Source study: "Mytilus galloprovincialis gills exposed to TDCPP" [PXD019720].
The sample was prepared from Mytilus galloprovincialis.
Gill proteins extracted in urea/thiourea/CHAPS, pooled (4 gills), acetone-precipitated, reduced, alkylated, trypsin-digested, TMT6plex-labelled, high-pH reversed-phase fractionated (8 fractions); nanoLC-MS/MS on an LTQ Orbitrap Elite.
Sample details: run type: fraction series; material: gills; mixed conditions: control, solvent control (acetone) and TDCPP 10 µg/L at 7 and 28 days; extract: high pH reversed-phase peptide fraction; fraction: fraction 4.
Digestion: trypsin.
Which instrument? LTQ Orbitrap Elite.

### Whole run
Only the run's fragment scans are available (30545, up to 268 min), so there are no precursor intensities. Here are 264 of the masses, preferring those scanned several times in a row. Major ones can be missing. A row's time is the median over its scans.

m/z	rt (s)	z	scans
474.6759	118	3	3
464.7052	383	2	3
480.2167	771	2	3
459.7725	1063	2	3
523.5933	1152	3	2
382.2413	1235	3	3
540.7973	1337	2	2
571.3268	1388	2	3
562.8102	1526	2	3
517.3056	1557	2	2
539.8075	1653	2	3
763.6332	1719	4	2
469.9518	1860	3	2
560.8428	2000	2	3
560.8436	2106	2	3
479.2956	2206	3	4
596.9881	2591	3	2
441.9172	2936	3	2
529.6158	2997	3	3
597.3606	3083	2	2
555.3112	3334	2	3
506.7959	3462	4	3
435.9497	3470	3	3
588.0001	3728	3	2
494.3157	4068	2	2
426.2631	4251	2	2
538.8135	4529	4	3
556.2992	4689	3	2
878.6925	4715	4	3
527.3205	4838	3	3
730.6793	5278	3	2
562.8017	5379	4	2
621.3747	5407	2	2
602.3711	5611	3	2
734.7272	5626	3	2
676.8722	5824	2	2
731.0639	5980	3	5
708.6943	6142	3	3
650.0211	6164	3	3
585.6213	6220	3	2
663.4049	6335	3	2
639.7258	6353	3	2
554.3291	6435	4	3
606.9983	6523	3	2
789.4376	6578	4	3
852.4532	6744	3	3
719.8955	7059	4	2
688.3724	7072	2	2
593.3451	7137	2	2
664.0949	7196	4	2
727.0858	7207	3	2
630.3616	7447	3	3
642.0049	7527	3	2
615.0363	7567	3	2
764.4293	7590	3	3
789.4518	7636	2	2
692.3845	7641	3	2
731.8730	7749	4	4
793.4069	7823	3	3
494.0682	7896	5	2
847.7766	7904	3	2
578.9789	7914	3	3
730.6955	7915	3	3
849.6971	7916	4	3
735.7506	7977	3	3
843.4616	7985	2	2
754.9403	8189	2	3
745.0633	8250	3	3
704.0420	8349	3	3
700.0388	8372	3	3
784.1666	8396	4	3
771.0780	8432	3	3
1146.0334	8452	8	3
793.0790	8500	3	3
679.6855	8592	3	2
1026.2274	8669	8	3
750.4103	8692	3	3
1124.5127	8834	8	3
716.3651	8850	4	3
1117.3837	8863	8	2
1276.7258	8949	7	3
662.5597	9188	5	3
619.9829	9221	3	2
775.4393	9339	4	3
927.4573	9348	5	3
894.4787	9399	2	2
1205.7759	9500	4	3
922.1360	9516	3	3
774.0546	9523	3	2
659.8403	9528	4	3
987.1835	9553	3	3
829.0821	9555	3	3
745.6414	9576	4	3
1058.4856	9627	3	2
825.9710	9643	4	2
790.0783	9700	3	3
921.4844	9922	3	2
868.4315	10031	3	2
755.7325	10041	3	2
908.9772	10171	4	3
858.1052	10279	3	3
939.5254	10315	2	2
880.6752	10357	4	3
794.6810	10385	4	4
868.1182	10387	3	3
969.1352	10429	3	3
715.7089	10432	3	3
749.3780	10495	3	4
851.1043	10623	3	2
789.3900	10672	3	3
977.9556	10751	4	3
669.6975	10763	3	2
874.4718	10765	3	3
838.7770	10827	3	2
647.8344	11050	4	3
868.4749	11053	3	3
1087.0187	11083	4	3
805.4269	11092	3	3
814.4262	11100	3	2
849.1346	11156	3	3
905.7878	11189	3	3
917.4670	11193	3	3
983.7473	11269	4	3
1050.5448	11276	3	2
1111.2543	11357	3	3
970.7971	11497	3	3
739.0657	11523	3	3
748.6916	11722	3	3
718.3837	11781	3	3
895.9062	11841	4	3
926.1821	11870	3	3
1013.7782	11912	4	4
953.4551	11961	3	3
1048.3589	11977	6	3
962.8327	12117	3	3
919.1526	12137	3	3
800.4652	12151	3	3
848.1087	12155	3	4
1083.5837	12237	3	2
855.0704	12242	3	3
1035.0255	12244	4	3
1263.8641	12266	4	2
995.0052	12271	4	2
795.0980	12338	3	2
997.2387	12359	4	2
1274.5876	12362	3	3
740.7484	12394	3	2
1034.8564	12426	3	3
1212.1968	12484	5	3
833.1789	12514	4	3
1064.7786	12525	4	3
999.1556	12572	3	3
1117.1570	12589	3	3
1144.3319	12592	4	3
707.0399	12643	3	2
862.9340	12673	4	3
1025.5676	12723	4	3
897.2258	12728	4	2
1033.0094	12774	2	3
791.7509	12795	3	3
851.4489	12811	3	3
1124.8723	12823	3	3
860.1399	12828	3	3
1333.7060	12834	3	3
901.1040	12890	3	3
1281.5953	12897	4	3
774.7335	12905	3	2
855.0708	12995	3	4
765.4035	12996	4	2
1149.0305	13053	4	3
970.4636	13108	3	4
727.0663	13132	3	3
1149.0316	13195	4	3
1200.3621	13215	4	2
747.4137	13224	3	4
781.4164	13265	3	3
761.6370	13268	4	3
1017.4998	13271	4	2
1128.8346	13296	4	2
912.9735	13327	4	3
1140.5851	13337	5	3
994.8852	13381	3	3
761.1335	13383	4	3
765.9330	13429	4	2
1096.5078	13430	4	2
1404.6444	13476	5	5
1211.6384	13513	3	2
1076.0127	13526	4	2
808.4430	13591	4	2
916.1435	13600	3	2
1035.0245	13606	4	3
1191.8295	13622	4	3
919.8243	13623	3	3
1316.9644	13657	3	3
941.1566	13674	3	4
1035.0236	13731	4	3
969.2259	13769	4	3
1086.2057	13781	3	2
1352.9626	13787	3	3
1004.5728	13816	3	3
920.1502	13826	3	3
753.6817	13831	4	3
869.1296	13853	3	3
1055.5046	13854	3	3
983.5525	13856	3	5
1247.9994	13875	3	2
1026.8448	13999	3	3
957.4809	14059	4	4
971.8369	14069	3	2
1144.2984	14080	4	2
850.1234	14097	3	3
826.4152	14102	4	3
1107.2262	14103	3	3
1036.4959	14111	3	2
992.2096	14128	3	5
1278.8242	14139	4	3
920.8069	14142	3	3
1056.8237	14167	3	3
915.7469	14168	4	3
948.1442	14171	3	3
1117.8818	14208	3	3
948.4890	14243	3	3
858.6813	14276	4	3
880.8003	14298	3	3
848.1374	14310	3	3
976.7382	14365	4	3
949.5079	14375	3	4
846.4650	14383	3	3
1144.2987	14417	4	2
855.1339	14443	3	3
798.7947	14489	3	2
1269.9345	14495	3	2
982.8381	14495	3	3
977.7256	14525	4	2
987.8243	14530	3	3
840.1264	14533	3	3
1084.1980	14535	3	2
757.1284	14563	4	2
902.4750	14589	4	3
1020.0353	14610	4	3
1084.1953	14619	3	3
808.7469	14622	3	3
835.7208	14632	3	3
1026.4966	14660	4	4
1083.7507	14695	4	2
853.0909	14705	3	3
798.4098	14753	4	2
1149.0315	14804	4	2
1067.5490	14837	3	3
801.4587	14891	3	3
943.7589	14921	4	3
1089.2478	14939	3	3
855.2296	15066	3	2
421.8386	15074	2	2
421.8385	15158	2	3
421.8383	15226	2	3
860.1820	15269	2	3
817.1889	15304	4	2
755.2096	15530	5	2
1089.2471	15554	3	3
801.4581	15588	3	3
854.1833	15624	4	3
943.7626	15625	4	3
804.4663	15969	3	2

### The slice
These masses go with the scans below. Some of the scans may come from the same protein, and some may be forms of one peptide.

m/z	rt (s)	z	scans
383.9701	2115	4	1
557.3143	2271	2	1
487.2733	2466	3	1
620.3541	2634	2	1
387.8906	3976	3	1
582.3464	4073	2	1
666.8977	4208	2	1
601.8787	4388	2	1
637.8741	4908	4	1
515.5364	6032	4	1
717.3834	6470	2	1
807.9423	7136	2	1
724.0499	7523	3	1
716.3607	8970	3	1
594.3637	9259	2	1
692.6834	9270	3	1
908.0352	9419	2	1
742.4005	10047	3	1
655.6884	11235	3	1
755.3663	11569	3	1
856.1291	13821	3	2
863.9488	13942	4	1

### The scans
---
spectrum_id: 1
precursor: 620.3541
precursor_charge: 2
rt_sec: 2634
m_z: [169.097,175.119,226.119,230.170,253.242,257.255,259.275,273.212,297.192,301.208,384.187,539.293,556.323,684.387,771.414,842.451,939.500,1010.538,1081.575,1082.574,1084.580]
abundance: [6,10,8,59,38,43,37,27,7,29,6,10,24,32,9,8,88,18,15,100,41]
Best match: (+229.16)-APASQPAGVGR (almost certain)
Labelled peaks: y10 at 939.500 | intact tag at 230.170 | b5 at 684.387 | b1 at 301.208 | a1 at 273.212 | b4 at 556.323 | y1 at 175.119 | y6-NH3 at 539.293 | y8 at 771.414 | y9 at 842.451 | internal-PAG at 226.119 | internal-PASQ at 384.187

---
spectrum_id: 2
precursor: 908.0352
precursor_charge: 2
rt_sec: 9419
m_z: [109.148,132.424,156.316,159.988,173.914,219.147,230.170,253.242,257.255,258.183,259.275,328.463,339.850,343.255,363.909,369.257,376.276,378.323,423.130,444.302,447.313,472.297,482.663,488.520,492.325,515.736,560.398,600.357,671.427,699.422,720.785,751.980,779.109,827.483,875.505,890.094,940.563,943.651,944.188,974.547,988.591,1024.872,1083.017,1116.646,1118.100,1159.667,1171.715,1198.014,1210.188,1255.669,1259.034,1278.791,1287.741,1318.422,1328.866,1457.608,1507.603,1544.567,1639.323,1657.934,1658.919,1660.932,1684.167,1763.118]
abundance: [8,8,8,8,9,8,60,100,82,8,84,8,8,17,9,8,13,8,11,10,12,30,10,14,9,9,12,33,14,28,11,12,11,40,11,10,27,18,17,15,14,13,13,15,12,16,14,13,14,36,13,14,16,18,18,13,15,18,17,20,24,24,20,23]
Best match: (+229.16)-LEQVQLAEDLAK(+229.16) (almost certain)
Labelled peaks: intact tag at 230.170 | b5 at 827.483 | b9 at 1255.669 | b3 at 600.357 | b2 at 472.297 | b4 at 699.422 | b6 at 940.563 | b1 at 343.255 | y8 at 1116.646 | y7 at 988.591 | a4 at 671.427 | y1 at 376.276 | y2 at 447.313 | y3 at 560.398 | y6 at 875.505 | a2 at 444.302

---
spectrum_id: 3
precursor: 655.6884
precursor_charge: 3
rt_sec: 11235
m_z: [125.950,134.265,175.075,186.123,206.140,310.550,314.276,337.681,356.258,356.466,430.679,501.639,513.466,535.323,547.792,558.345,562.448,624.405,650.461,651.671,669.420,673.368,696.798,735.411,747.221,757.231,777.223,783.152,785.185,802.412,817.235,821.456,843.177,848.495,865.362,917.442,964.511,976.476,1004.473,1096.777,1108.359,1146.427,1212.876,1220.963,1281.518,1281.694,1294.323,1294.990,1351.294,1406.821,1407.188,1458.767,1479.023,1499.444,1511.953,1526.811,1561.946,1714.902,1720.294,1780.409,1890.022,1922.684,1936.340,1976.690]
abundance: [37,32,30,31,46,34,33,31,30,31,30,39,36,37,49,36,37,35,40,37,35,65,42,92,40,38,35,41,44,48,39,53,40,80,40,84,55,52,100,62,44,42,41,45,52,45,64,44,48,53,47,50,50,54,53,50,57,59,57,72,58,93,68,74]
Best match: (+229.16)-GLGTDEDSIINVLAYR (highly likely)
Labelled peaks: b8 at 1004.473 | y6 at 735.411 | b7 at 917.442 | y7 at 848.495 | b5 at 673.368 | a8 at 976.476 | b6 at 802.412 | b4 at 558.345

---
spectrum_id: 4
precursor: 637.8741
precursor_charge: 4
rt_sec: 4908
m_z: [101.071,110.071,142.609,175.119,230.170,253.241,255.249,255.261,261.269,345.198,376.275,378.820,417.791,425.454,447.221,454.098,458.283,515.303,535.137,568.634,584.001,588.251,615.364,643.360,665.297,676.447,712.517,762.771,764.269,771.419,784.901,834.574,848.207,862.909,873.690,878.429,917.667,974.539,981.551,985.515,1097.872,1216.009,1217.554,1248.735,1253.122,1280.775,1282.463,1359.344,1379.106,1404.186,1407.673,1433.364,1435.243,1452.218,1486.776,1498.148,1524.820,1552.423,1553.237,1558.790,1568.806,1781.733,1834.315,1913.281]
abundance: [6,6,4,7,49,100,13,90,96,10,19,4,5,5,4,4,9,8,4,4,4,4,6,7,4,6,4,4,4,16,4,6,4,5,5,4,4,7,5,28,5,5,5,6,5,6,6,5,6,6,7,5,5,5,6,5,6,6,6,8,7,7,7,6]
Best match: (+229.16)-DLGQQVDQK(+229.16)EDTK(+229.16)K(+229.16) (almost certain)
Labelled peaks: intact tag at 230.170 | b7 at 985.515 | y1 at 376.275 | b5 at 771.419 | b1 at 345.198 | b2 at 458.283 | b3 at 515.303 | b4 at 643.360 | y3 at 834.574 | Imm-Q at 101.071 | a4 at 615.364 | y3^2+ at 417.791

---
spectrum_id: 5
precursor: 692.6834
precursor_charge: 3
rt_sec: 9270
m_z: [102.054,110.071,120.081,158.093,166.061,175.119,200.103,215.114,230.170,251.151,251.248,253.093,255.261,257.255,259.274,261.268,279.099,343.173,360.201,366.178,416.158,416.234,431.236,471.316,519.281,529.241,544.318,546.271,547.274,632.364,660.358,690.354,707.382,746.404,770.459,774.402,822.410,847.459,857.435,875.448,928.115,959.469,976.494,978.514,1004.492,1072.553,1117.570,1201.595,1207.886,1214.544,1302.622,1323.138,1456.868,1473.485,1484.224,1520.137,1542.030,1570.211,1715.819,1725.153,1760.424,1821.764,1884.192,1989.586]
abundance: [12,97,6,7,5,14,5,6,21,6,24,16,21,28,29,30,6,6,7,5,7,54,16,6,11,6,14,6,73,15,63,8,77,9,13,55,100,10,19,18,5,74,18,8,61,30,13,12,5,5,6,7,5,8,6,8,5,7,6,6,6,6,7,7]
Best match: (+229.16)-ADMINTELHDYLAQGR (almost certain)
Labelled peaks: y7 at 822.410 | Imm-H at 110.071 | y6 at 707.382 | y8 at 959.469 | b3 at 547.274 | b4 at 660.358 | b7 at 1004.492 | b5 at 774.402 | b2 at 416.234 | y9 at 1072.553 | intact tag at 230.170 | b6-H2O at 857.435 | a7 at 976.494 | b6 at 875.448 | internal-HD at 253.093 | y4 at 431.236 | a4 at 632.364 | y1 at 175.119 | y5 at 544.318 | b8 at 1117.570 | y10 at 1201.595 | Imm-E at 102.054 | a3 at 519.281 | a6 at 847.459 | a5 at 746.404 | y6-NH3 at 690.354 | y3 at 360.201 | y1-NH3 at 158.093 | internal-HDY at 416.158 | y2-NH3 at 215.114 | y3-NH3 at 343.173 | internal-DY at 279.099 | internal-LHDY at 529.241 | internal-LH at 251.151 | internal-AQ at 200.103 | internal-LHD at 366.178

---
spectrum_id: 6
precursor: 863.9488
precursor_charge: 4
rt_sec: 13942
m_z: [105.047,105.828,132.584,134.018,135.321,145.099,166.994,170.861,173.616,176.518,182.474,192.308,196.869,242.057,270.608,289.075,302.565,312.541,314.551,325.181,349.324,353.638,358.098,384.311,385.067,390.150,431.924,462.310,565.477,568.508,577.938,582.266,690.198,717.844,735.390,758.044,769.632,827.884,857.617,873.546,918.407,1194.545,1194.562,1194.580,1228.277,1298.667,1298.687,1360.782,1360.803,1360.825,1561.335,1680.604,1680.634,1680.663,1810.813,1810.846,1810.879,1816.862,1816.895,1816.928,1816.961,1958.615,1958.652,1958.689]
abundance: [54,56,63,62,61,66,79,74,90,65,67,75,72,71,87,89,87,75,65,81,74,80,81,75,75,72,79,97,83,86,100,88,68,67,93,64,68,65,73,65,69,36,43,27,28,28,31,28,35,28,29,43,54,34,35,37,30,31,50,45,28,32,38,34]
Best match: unassigned

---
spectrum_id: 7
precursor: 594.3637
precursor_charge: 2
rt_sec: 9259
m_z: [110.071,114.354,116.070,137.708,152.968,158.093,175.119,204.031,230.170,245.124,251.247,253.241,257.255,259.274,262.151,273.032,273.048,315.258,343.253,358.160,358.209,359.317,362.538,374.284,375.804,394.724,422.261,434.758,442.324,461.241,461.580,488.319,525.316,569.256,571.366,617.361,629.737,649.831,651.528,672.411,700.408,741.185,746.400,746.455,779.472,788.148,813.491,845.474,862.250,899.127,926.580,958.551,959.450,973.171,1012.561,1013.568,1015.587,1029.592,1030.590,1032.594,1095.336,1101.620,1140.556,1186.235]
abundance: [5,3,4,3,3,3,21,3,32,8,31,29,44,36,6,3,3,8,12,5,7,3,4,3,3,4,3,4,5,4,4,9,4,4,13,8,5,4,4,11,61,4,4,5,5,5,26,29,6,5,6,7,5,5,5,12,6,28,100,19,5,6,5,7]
Best match: (+229.16)-IVEELLSR (almost certain)
Labelled peaks: b4 at 700.408 | intact tag at 230.170 | y7 at 845.474 | b5 at 813.491 | y1 at 175.119 | b3 at 571.366 | b1 at 343.253 | a4 at 672.411 | y4 at 488.319 | y2-NH3 at 245.124 | a1 at 315.258 | y5 at 617.361 | y3-NH3 at 358.209 | b6 at 926.580 | y2 at 262.151 | internal-VEE at 358.160 | b2 at 442.324 | y6 at 746.400 | y1-NH3 at 158.093

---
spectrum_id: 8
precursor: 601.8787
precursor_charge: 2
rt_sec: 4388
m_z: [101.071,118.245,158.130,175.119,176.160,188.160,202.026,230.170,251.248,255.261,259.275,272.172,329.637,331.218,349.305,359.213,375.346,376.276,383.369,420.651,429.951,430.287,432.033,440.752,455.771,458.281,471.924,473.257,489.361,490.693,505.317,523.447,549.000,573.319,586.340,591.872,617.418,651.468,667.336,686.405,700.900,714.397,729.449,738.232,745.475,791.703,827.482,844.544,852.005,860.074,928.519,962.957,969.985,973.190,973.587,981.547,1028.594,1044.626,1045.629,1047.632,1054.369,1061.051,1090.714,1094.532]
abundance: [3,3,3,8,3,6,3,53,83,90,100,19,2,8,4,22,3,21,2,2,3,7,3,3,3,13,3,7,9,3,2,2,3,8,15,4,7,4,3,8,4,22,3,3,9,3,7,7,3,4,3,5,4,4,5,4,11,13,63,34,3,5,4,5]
Best match: (+229.16)-ENLGAIK(+229.16) (about even)
Labelled peaks: intact tag at 230.170 | b1 at 359.213 | b5 at 714.397 | y1 at 376.276 | b3 at 586.340 | y2 at 489.361 | a5 at 686.405 | a1 at 331.218 | b6 at 827.482 | y4 at 617.418 | y6 at 844.544 | b2 at 473.257

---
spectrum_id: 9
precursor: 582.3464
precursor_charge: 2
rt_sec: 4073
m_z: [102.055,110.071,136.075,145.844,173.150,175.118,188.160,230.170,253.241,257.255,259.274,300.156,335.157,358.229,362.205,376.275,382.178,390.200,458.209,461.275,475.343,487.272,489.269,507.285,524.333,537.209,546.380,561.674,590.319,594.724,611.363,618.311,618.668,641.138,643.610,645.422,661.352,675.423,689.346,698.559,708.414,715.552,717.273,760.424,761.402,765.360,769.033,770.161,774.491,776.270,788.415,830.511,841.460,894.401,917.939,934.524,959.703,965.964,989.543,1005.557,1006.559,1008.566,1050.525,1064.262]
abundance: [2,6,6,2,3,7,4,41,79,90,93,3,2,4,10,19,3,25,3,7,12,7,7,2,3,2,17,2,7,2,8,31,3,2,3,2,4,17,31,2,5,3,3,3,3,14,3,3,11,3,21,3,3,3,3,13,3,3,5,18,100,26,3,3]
Best match: (+229.16)-AMGEAVK(+229.16) (more likely than not)
Labelled peaks: intact tag at 230.170 | b4 at 618.311 | b5 at 689.346 | b6 at 788.415 | y1 at 376.275 | y4 at 675.423 | y3 at 546.380 | y2 at 475.343 | a4 at 590.319 | b3 at 489.269 | a3 at 461.275 | a5 at 661.352 | a6 at 760.424 | Imm-E at 102.055
Likely also present: (+229.16)-QEYDESGPSIVHR, 3+, precursor 582.63. Ions: y1 at 175.118 | b2 at 487.272 | y4 at 524.333 | y5 at 611.363 | y6 at 708.414 | b4 at 765.360 | b5 at 894.401

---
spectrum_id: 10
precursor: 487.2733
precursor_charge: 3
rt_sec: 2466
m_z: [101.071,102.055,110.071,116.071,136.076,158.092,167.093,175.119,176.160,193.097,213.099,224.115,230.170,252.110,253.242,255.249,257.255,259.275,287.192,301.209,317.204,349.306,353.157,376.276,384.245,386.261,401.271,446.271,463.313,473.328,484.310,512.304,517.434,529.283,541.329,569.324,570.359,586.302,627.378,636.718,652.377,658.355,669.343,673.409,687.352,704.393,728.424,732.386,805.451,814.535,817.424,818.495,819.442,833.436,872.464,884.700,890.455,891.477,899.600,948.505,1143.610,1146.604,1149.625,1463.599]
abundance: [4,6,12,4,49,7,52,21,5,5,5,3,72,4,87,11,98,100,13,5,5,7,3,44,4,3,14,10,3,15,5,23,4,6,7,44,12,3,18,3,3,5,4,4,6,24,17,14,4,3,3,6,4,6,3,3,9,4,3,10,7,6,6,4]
Best match: (+229.16)-GPQGYTGH(+57.02)K(+229.16) (highly likely)
Labelled peaks: intact tag at 230.170 | Imm-Y at 136.076 | b4 at 569.324 | y1 at 376.276 | a5 at 704.393 | b3 at 512.304 | y3 at 627.378 | y4 at 728.424 | b5 at 732.386 | b1 at 287.192 | y2 at 570.359 | Imm-H at 110.071 | y6 at 948.505 | b7 at 890.455 | a4 at 541.329 | b6 at 833.436 | a3 at 484.310 | Imm-Q at 101.071 | b2 at 384.245 | internal-TGH(+57.02) at 353.157

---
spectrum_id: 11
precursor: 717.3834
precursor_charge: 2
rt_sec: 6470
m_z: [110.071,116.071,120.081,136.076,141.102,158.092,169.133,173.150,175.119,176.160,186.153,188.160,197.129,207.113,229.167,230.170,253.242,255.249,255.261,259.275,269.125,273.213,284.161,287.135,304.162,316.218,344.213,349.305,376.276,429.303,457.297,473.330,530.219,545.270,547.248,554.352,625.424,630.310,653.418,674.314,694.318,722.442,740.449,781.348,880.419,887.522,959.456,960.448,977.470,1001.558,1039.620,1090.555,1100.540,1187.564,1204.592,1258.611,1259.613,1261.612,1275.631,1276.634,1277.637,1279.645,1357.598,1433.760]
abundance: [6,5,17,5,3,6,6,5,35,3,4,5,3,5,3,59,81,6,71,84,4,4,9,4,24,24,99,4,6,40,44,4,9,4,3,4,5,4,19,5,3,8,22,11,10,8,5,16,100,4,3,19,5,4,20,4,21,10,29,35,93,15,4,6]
Best match: (+229.16)-NIPVSFNEER (almost certain)
Labelled peaks: y8 at 977.470 | b1 at 344.213 | intact tag at 230.170 | b2 at 457.297 | a2 at 429.303 | y1 at 175.119 | y2 at 304.162 | a1 at 316.218 | b5 at 740.449 | y9 at 1090.555 | b4 at 653.418 | Imm-F at 120.081 | y8-NH3 at 960.448 | y6 at 781.348 | y7 at 880.419 | internal-PVS at 284.161 | y4-NH3 at 530.219 | b5-H2O at 722.442 | b6 at 887.522 | y1-NH3 at 158.092 | p at 1433.760 | internal-PV-CO at 169.133 | internal-PVSFNE at 674.314 | a4 at 625.424 | y8-H2O at 959.456 | b7 at 1001.558 | b3 at 554.352 | internal-PVSFN at 545.270 | y2-NH3 at 287.135 | y4 at 547.248 | internal-PV at 197.129 | y5 at 694.318

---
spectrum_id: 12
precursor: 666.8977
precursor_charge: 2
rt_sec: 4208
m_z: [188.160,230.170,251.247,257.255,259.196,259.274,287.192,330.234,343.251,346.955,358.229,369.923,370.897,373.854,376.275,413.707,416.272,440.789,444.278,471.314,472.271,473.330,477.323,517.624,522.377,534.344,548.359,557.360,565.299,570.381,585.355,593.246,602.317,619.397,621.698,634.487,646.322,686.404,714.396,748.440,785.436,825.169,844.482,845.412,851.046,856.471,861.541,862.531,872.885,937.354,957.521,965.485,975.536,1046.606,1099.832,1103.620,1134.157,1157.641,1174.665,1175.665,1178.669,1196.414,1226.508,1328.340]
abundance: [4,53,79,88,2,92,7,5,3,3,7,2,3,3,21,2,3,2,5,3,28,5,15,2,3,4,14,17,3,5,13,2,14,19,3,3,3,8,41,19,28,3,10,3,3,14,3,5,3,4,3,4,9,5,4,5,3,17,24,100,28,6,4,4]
Best match: (+229.16)-GANIEAATK(+229.16) (almost certain)
Labelled peaks: intact tag at 230.170 | b5 at 714.396 | b6 at 785.436 | b3 at 472.271 | y1 at 376.275 | y4 at 619.397 | y5 at 748.440 | a4 at 557.360 | y2 at 477.323 | b7 at 856.471 | y3 at 548.359 | b4 at 585.355 | a5 at 686.404 | b2 at 358.229 | b1 at 287.192 | a2 at 330.234 | y8 at 1046.606 | a3 at 444.278 | b8 at 957.521 | a1 at 259.196

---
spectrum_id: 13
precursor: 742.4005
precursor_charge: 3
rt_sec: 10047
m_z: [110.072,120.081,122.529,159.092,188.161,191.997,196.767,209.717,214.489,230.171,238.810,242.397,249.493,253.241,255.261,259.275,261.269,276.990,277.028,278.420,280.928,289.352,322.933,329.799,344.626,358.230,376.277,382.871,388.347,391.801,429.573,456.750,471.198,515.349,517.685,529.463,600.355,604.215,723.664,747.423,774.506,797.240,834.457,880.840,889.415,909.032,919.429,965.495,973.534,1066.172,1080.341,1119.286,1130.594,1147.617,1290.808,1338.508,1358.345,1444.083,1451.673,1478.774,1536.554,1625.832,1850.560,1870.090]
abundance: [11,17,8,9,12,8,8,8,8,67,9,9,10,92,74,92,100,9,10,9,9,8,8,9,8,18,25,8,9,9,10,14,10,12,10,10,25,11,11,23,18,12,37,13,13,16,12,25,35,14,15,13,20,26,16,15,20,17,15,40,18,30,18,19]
Best match: (+229.16)-QELFSMLEEDELRK(+229.16) (almost certain)
Labelled peaks: intact tag at 230.171 | y10 at 1478.774 | b5 at 834.457 | y11 at 1625.832 | y7 at 1147.617 | b6 at 965.495 | y1 at 376.277 | b3 at 600.355 | b4 at 747.423 | y7-NH3 at 1130.594 | b1 at 358.230 | y4 at 774.506 | Imm-F at 120.081 | y2-NH3 at 515.349

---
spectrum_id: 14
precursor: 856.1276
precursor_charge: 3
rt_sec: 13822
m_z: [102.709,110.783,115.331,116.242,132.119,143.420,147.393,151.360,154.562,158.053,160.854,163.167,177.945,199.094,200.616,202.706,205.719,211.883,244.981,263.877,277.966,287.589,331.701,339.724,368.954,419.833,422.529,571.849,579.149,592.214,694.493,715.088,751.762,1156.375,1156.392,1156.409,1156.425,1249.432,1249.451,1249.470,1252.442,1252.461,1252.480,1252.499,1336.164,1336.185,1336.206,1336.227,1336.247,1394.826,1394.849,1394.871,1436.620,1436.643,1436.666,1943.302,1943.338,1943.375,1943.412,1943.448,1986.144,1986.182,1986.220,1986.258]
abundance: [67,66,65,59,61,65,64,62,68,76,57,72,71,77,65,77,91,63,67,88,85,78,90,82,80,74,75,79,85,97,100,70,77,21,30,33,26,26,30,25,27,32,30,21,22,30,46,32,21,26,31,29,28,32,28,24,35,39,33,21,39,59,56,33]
Best match: no peptide assigned

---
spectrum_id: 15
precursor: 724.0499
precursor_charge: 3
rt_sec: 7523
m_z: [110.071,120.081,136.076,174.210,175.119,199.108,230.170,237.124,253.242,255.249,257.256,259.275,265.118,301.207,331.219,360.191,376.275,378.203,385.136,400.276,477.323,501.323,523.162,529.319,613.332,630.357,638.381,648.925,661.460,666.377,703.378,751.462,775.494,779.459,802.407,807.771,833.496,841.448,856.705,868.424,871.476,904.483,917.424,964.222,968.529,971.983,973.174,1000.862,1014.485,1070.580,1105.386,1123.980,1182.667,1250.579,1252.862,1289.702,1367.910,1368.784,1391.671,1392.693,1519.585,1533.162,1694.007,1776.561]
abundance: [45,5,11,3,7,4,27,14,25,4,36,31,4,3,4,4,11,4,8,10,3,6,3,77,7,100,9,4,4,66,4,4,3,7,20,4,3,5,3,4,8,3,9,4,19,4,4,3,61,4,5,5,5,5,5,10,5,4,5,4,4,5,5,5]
Best match: (+229.16)-AVEHLYTIPDGDPTGSLR (almost certain)
Labelled peaks: y6 at 630.357 | b3 at 529.319 | b4 at 666.377 | y10 at 1014.485 | Imm-H at 110.071 | intact tag at 230.170 | y8 at 802.407 | internal-YT-CO at 237.124 | Imm-Y at 136.076 | b2 at 400.276 | y9 at 917.424 | a4 at 638.381 | internal-PDGD at 385.136 | y1 at 175.119 | y6-NH3 at 613.332 | b5 at 779.459 | a3 at 501.323 | y13 at 1391.671 | internal-YT at 265.118 | internal-PT at 199.108 | internal-LYT at 378.203 | a5 at 751.462 | internal-LYT-H2O at 360.191 | b1 at 301.207

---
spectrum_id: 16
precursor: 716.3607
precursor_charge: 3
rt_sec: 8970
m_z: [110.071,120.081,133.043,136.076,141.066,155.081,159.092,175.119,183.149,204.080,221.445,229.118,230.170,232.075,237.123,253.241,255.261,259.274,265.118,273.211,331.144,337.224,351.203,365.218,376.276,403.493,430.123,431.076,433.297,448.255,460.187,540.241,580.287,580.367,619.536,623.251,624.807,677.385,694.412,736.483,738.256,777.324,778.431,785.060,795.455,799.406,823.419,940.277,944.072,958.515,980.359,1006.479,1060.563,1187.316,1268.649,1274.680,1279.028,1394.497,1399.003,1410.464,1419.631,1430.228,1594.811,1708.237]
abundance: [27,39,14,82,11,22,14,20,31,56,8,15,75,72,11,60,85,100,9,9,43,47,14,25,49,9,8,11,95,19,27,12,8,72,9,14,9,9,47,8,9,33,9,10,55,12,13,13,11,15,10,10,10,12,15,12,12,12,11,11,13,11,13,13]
Best match: C(+57.02)AVEYPGPITTYTNFGK(+229.16) (almost certain)
Labelled peaks: y2 at 433.297 | Imm-Y at 136.076 | intact tag at 230.170 | y3 at 580.367 | b2 at 232.075 | a2 at 204.080 | y5 at 795.455 | y1 at 376.276 | y4 at 694.412 | b3 at 331.144 | Imm-F at 120.081 | b7 at 777.324 | b4 at 460.187 | internal-PGPI at 365.218 | internal-PG at 155.081 | y6 at 958.515 | internal-VE at 229.118 | a1 at 133.043 | b5 at 623.251 | internal-TY-CO at 237.123 | y5-NH3 at 778.431 | y4-NH3 at 677.385 | internal-TY at 265.118

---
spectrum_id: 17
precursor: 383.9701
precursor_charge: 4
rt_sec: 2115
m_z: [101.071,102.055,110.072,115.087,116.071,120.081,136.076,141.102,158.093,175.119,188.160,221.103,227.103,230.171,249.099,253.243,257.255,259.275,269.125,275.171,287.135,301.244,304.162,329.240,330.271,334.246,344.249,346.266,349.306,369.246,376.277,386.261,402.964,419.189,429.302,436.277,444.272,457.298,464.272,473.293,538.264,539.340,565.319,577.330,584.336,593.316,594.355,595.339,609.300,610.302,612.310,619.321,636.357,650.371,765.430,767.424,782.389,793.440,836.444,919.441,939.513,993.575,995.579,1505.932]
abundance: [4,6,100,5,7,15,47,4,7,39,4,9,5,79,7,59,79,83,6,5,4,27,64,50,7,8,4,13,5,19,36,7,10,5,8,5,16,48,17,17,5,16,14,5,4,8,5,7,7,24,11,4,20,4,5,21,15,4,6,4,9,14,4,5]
Best match: (+229.16)-VQHYK(+229.16)DER (almost certain)
Labelled peaks: Imm-H at 110.072 | intact tag at 230.171 | y2 at 304.162 | b1 at 329.240 | b2 at 457.298 | Imm-Y at 136.076 | y1 at 175.119 | a1 at 301.244 | internal-YK(+229.16)D at 636.357 | y5 at 939.513 | a2 at 429.302 | y1-NH3 at 158.093 | Imm-E at 102.055 | b3 at 594.355 | y3 at 419.189 | b3-NH3 at 577.330 | Imm-Q at 101.071 | y2-NH3 at 287.135

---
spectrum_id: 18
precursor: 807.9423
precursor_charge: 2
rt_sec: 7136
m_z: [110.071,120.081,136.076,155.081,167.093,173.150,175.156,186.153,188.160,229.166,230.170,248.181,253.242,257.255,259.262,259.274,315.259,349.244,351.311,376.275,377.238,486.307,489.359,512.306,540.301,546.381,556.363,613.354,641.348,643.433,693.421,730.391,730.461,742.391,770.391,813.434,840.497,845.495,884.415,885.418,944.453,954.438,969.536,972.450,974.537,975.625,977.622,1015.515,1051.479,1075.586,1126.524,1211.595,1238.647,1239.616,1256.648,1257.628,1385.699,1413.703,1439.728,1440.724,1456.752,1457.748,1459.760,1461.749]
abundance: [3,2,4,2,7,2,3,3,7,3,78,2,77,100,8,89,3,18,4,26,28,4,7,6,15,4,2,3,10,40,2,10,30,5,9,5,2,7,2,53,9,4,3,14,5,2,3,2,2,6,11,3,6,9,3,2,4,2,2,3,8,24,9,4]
Best match: (+229.16)-FYTEDSPGIK(+229.16) (almost certain)
Labelled peaks: intact tag at 230.170 | b5 at 885.418 | y4 at 643.433 | y5 at 730.461 | b1 at 377.238 | y1 at 376.275 | a1 at 349.244 | b2 at 540.301 | b6 at 972.450 | b8 at 1126.524 | b3 at 641.348 | b4 at 770.391 | a6 at 944.453 | b9 at 1239.616 | y6 at 845.495 | y2 at 489.359 | y8 at 1075.586 | a2 at 512.306 | y9 at 1238.647 | a4 at 742.391 | y7 at 974.537 | b6-H2O at 954.438 | Imm-Y at 136.076 | y3 at 546.381 | a3 at 613.354 | Imm-F at 120.081

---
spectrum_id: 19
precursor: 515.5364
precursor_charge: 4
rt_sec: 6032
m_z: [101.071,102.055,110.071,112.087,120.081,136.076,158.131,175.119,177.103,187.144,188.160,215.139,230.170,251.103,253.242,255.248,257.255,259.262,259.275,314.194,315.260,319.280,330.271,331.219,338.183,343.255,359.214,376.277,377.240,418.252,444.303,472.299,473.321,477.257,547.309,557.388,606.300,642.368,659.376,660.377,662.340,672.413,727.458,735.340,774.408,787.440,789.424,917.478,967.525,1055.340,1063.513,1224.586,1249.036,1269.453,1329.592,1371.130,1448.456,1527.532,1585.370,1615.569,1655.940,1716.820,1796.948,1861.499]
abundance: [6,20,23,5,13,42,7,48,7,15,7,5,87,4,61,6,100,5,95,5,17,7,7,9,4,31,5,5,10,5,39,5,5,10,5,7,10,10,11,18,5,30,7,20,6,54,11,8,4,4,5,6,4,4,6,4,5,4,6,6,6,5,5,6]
Best match: (+229.16)-ITIDDYK(+229.16)EEYRR (almost certain)
Labelled peaks: intact tag at 230.170 | b5 at 787.440 | y1 at 175.119 | Imm-Y at 136.076 | b2 at 444.303 | b1 at 343.255 | b4 at 672.413 | y5-NH3 at 735.340 | Imm-E at 102.055 | a1 at 315.260 | y4-NH3 at 606.300 | y3-NH3 at 477.257 | y2 at 331.219 | b3 at 557.388 | y2-NH3 at 314.194 | Imm-R-NH3 at 112.087

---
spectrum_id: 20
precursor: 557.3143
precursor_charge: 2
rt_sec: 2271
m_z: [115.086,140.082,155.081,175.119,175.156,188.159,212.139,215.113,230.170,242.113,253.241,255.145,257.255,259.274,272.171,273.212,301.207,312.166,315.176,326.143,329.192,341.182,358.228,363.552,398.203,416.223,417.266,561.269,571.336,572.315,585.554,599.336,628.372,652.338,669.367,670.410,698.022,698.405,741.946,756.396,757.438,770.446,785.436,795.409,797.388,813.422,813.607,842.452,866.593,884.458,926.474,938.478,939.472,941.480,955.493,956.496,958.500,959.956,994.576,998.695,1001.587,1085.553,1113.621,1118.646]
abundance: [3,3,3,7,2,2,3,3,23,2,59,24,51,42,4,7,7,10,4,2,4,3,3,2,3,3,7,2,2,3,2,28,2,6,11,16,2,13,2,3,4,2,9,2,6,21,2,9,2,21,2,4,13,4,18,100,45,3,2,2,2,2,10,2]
Best match: (+229.16)-AGSPGVSGPR (almost certain)
Labelled peaks: b5 at 599.336 | y2-NH3 at 255.145 | intact tag at 230.170 | y9 at 813.422 | a6 at 670.410 | b6 at 698.405 | y7 at 669.367 | y3-NH3 at 312.166 | p at 1113.621 | b7 at 785.436 | b8 at 842.452 | a1 at 273.212 | a3 at 417.266 | y1 at 175.119 | b1 at 301.207 | y7-NH3 at 652.338 | a7 at 757.438 | y2 at 272.171 | y3 at 329.192 | b2 at 358.228 | y8 at 756.396 | y9-H2O^2+ at 398.203 | internal-SPGV at 341.182 | y6 at 572.315 | y4 at 416.223 | y9-H2O at 795.409 | a5 at 571.336 | internal-GSP at 242.113

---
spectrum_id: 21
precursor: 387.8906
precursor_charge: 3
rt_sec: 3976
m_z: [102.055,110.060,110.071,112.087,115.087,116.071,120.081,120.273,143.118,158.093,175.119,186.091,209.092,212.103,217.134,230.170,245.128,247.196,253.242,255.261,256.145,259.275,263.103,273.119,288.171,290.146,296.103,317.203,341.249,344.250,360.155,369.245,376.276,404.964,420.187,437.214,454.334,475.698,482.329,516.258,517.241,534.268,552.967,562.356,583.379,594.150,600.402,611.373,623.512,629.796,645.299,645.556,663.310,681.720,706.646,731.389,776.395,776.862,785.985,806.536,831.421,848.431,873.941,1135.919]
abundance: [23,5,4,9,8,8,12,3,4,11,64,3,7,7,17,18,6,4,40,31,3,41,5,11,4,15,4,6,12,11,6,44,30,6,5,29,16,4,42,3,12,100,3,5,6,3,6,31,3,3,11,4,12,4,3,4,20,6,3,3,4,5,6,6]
Best match: (+229.16)-RLEPFDR (almost certain)
Labelled peaks: y4 at 534.268 | y1 at 175.119 | b2-NH3 at 482.329 | b3-NH3 at 611.373 | y3 at 437.214 | Imm-E at 102.055 | y6 at 776.395 | intact tag at 230.170 | internal-PF-CO at 217.134 | y2 at 290.146 | Imm-F at 120.081 | y4-NH3 at 517.241 | y5 at 663.310 | y2-NH3 at 273.119 | y1-NH3 at 158.093 | y5-H2O at 645.299 | Imm-R-NH3 at 112.087 | internal-PFD at 360.155 | a3 at 600.402 | internal-PF at 245.128 | internal-FD at 263.103 | y3-NH3 at 420.187 | y4-H2O at 516.258

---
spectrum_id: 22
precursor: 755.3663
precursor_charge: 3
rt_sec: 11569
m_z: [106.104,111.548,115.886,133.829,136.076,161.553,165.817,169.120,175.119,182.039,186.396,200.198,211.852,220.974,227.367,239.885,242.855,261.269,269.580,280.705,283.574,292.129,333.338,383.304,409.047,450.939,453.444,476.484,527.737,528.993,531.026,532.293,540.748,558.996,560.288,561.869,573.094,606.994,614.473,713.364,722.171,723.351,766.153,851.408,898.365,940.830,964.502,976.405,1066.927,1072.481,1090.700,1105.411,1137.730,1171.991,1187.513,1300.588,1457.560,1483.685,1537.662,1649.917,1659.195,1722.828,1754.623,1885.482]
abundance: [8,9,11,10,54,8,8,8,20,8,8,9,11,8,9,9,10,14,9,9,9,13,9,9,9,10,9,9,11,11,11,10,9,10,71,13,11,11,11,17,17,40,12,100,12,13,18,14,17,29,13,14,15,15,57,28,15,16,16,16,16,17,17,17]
Best match: (+229.16)-SNEYQLIDC(+57.02)AQYFLDR (almost certain)
Labelled peaks: b5 at 851.408 | b3 at 560.288 | y9 at 1187.513 | Imm-Y at 136.076 | b4 at 723.351 | y8 at 1072.481 | y10 at 1300.588 | y1 at 175.119 | b6 at 964.502 | y5 at 713.364 | internal-YQ at 292.129 | y8-H2O^2+ at 527.737 | a3 at 532.293

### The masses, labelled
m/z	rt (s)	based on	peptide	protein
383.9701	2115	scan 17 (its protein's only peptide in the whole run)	(+229.16)-VQHYK(+229.16)DER	UNC-45/Cro1/She4 central domain-containing protein (A0A8B6ECI2) (rests on one peptide)
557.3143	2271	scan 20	(+229.16)-AGSPGVSGPR	Uncharacterized protein (A0A8B6EZW5)
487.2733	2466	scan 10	(+229.16)-GPQGYTGH(+57.02)K(+229.16)	Uncharacterized protein (A0A8B6EZW5)
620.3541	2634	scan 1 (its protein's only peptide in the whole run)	(+229.16)-APASQPAGVGR	C2HC/C3H-type domain-containing protein (A0A8B6FIL2) (rests on one peptide)
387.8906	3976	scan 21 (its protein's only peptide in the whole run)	(+229.16)-RLEPFDR	Phosphoinositide phospholipase C (A0A8B6FRC2) (rests on one peptide)
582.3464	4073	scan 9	(+229.16)-AMGEAVK(+229.16) (uncertain)	Formyltetrahydrofolate dehydrogenase (A0A8B6EX80), if the peptide is right
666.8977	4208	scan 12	(+229.16)-GANIEAATK(+229.16)	Ankyrin (A0A8B6H9A3)
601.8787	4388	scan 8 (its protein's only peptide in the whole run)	(+229.16)-ENLGAIK(+229.16) (only a guess)	Ricin B lectin domain-containing protein (A0A8B6G8C0), if the peptide is right (rests on one peptide)
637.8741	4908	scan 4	(+229.16)-DLGQQVDQK(+229.16)EDTK(+229.16)K(+229.16)	CCDC81 HU domain-containing protein (A0A8B6F1W6)
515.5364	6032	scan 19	(+229.16)-ITIDDYK(+229.16)EEYRR	Nidogen (Entactin) (A0A8B6HLK7)
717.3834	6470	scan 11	(+229.16)-NIPVSFNEER	CCDC81 HU domain-containing protein (A0A8B6F1W6)
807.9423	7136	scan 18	(+229.16)-FYTEDSPGIK(+229.16)	Protein transport protein SEC61 subunit beta (A0A8B6HF43)
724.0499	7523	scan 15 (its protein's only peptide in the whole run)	(+229.16)-AVEHLYTIPDGDPTGSLR	RRM domain-containing protein (A0A8B6EEL2) (rests on one peptide)
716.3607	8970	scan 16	C(+57.02)AVEYPGPITTYTNFGK(+229.16)	SCP domain-containing protein (A0A8B6ETA0)
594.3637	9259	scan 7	(+229.16)-IVEELLSR	Ankyrin (A0A8B6H9A3)
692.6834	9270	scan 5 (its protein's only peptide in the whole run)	(+229.16)-ADMINTELHDYLAQGR	Glutathione S-transferase (A0A8B6CJJ3) (rests on one peptide)
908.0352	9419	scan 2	(+229.16)-LEQVQLAEDLAK(+229.16)	CCDC81 HU domain-containing protein (A0A8B6F1W6)
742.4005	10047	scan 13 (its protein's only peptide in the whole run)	(+229.16)-QELFSMLEEDELRK(+229.16)	ADP-ribosylation factor-like protein 1 (A0A8B6F0T5) (rests on one peptide)
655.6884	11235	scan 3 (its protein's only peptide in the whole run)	(+229.16)-GLGTDEDSIINVLAYR	Annexin (A0A8B6F861) (rests on one peptide)
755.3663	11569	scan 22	(+229.16)-SNEYQLIDC(+57.02)AQYFLDR	Guanine nucleotide-binding protein G(s) subunit alpha (A0A8B6HD95)
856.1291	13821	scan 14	unknown	-
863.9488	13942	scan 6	unknown	-

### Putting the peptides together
- Scans 2, 4 and 11: 3 peptides of CCDC81 HU domain-containing protein (MGAL_10B040399, A0A8B6F1W6). These scans cover residues 343-352, 439-452 and 464-475 of its 659 residues.
- Scans 7 and 12: 2 peptides of Ankyrin (MGAL_10B052103, A0A8B6H9A3). These scans cover residues 44-60 of its 1193 residues.
- Scans 10 and 20: 2 peptides of Uncharacterized protein (MGAL_10B003274, A0A8B6EZW5). These scans cover residues 89-107 of its 288 residues.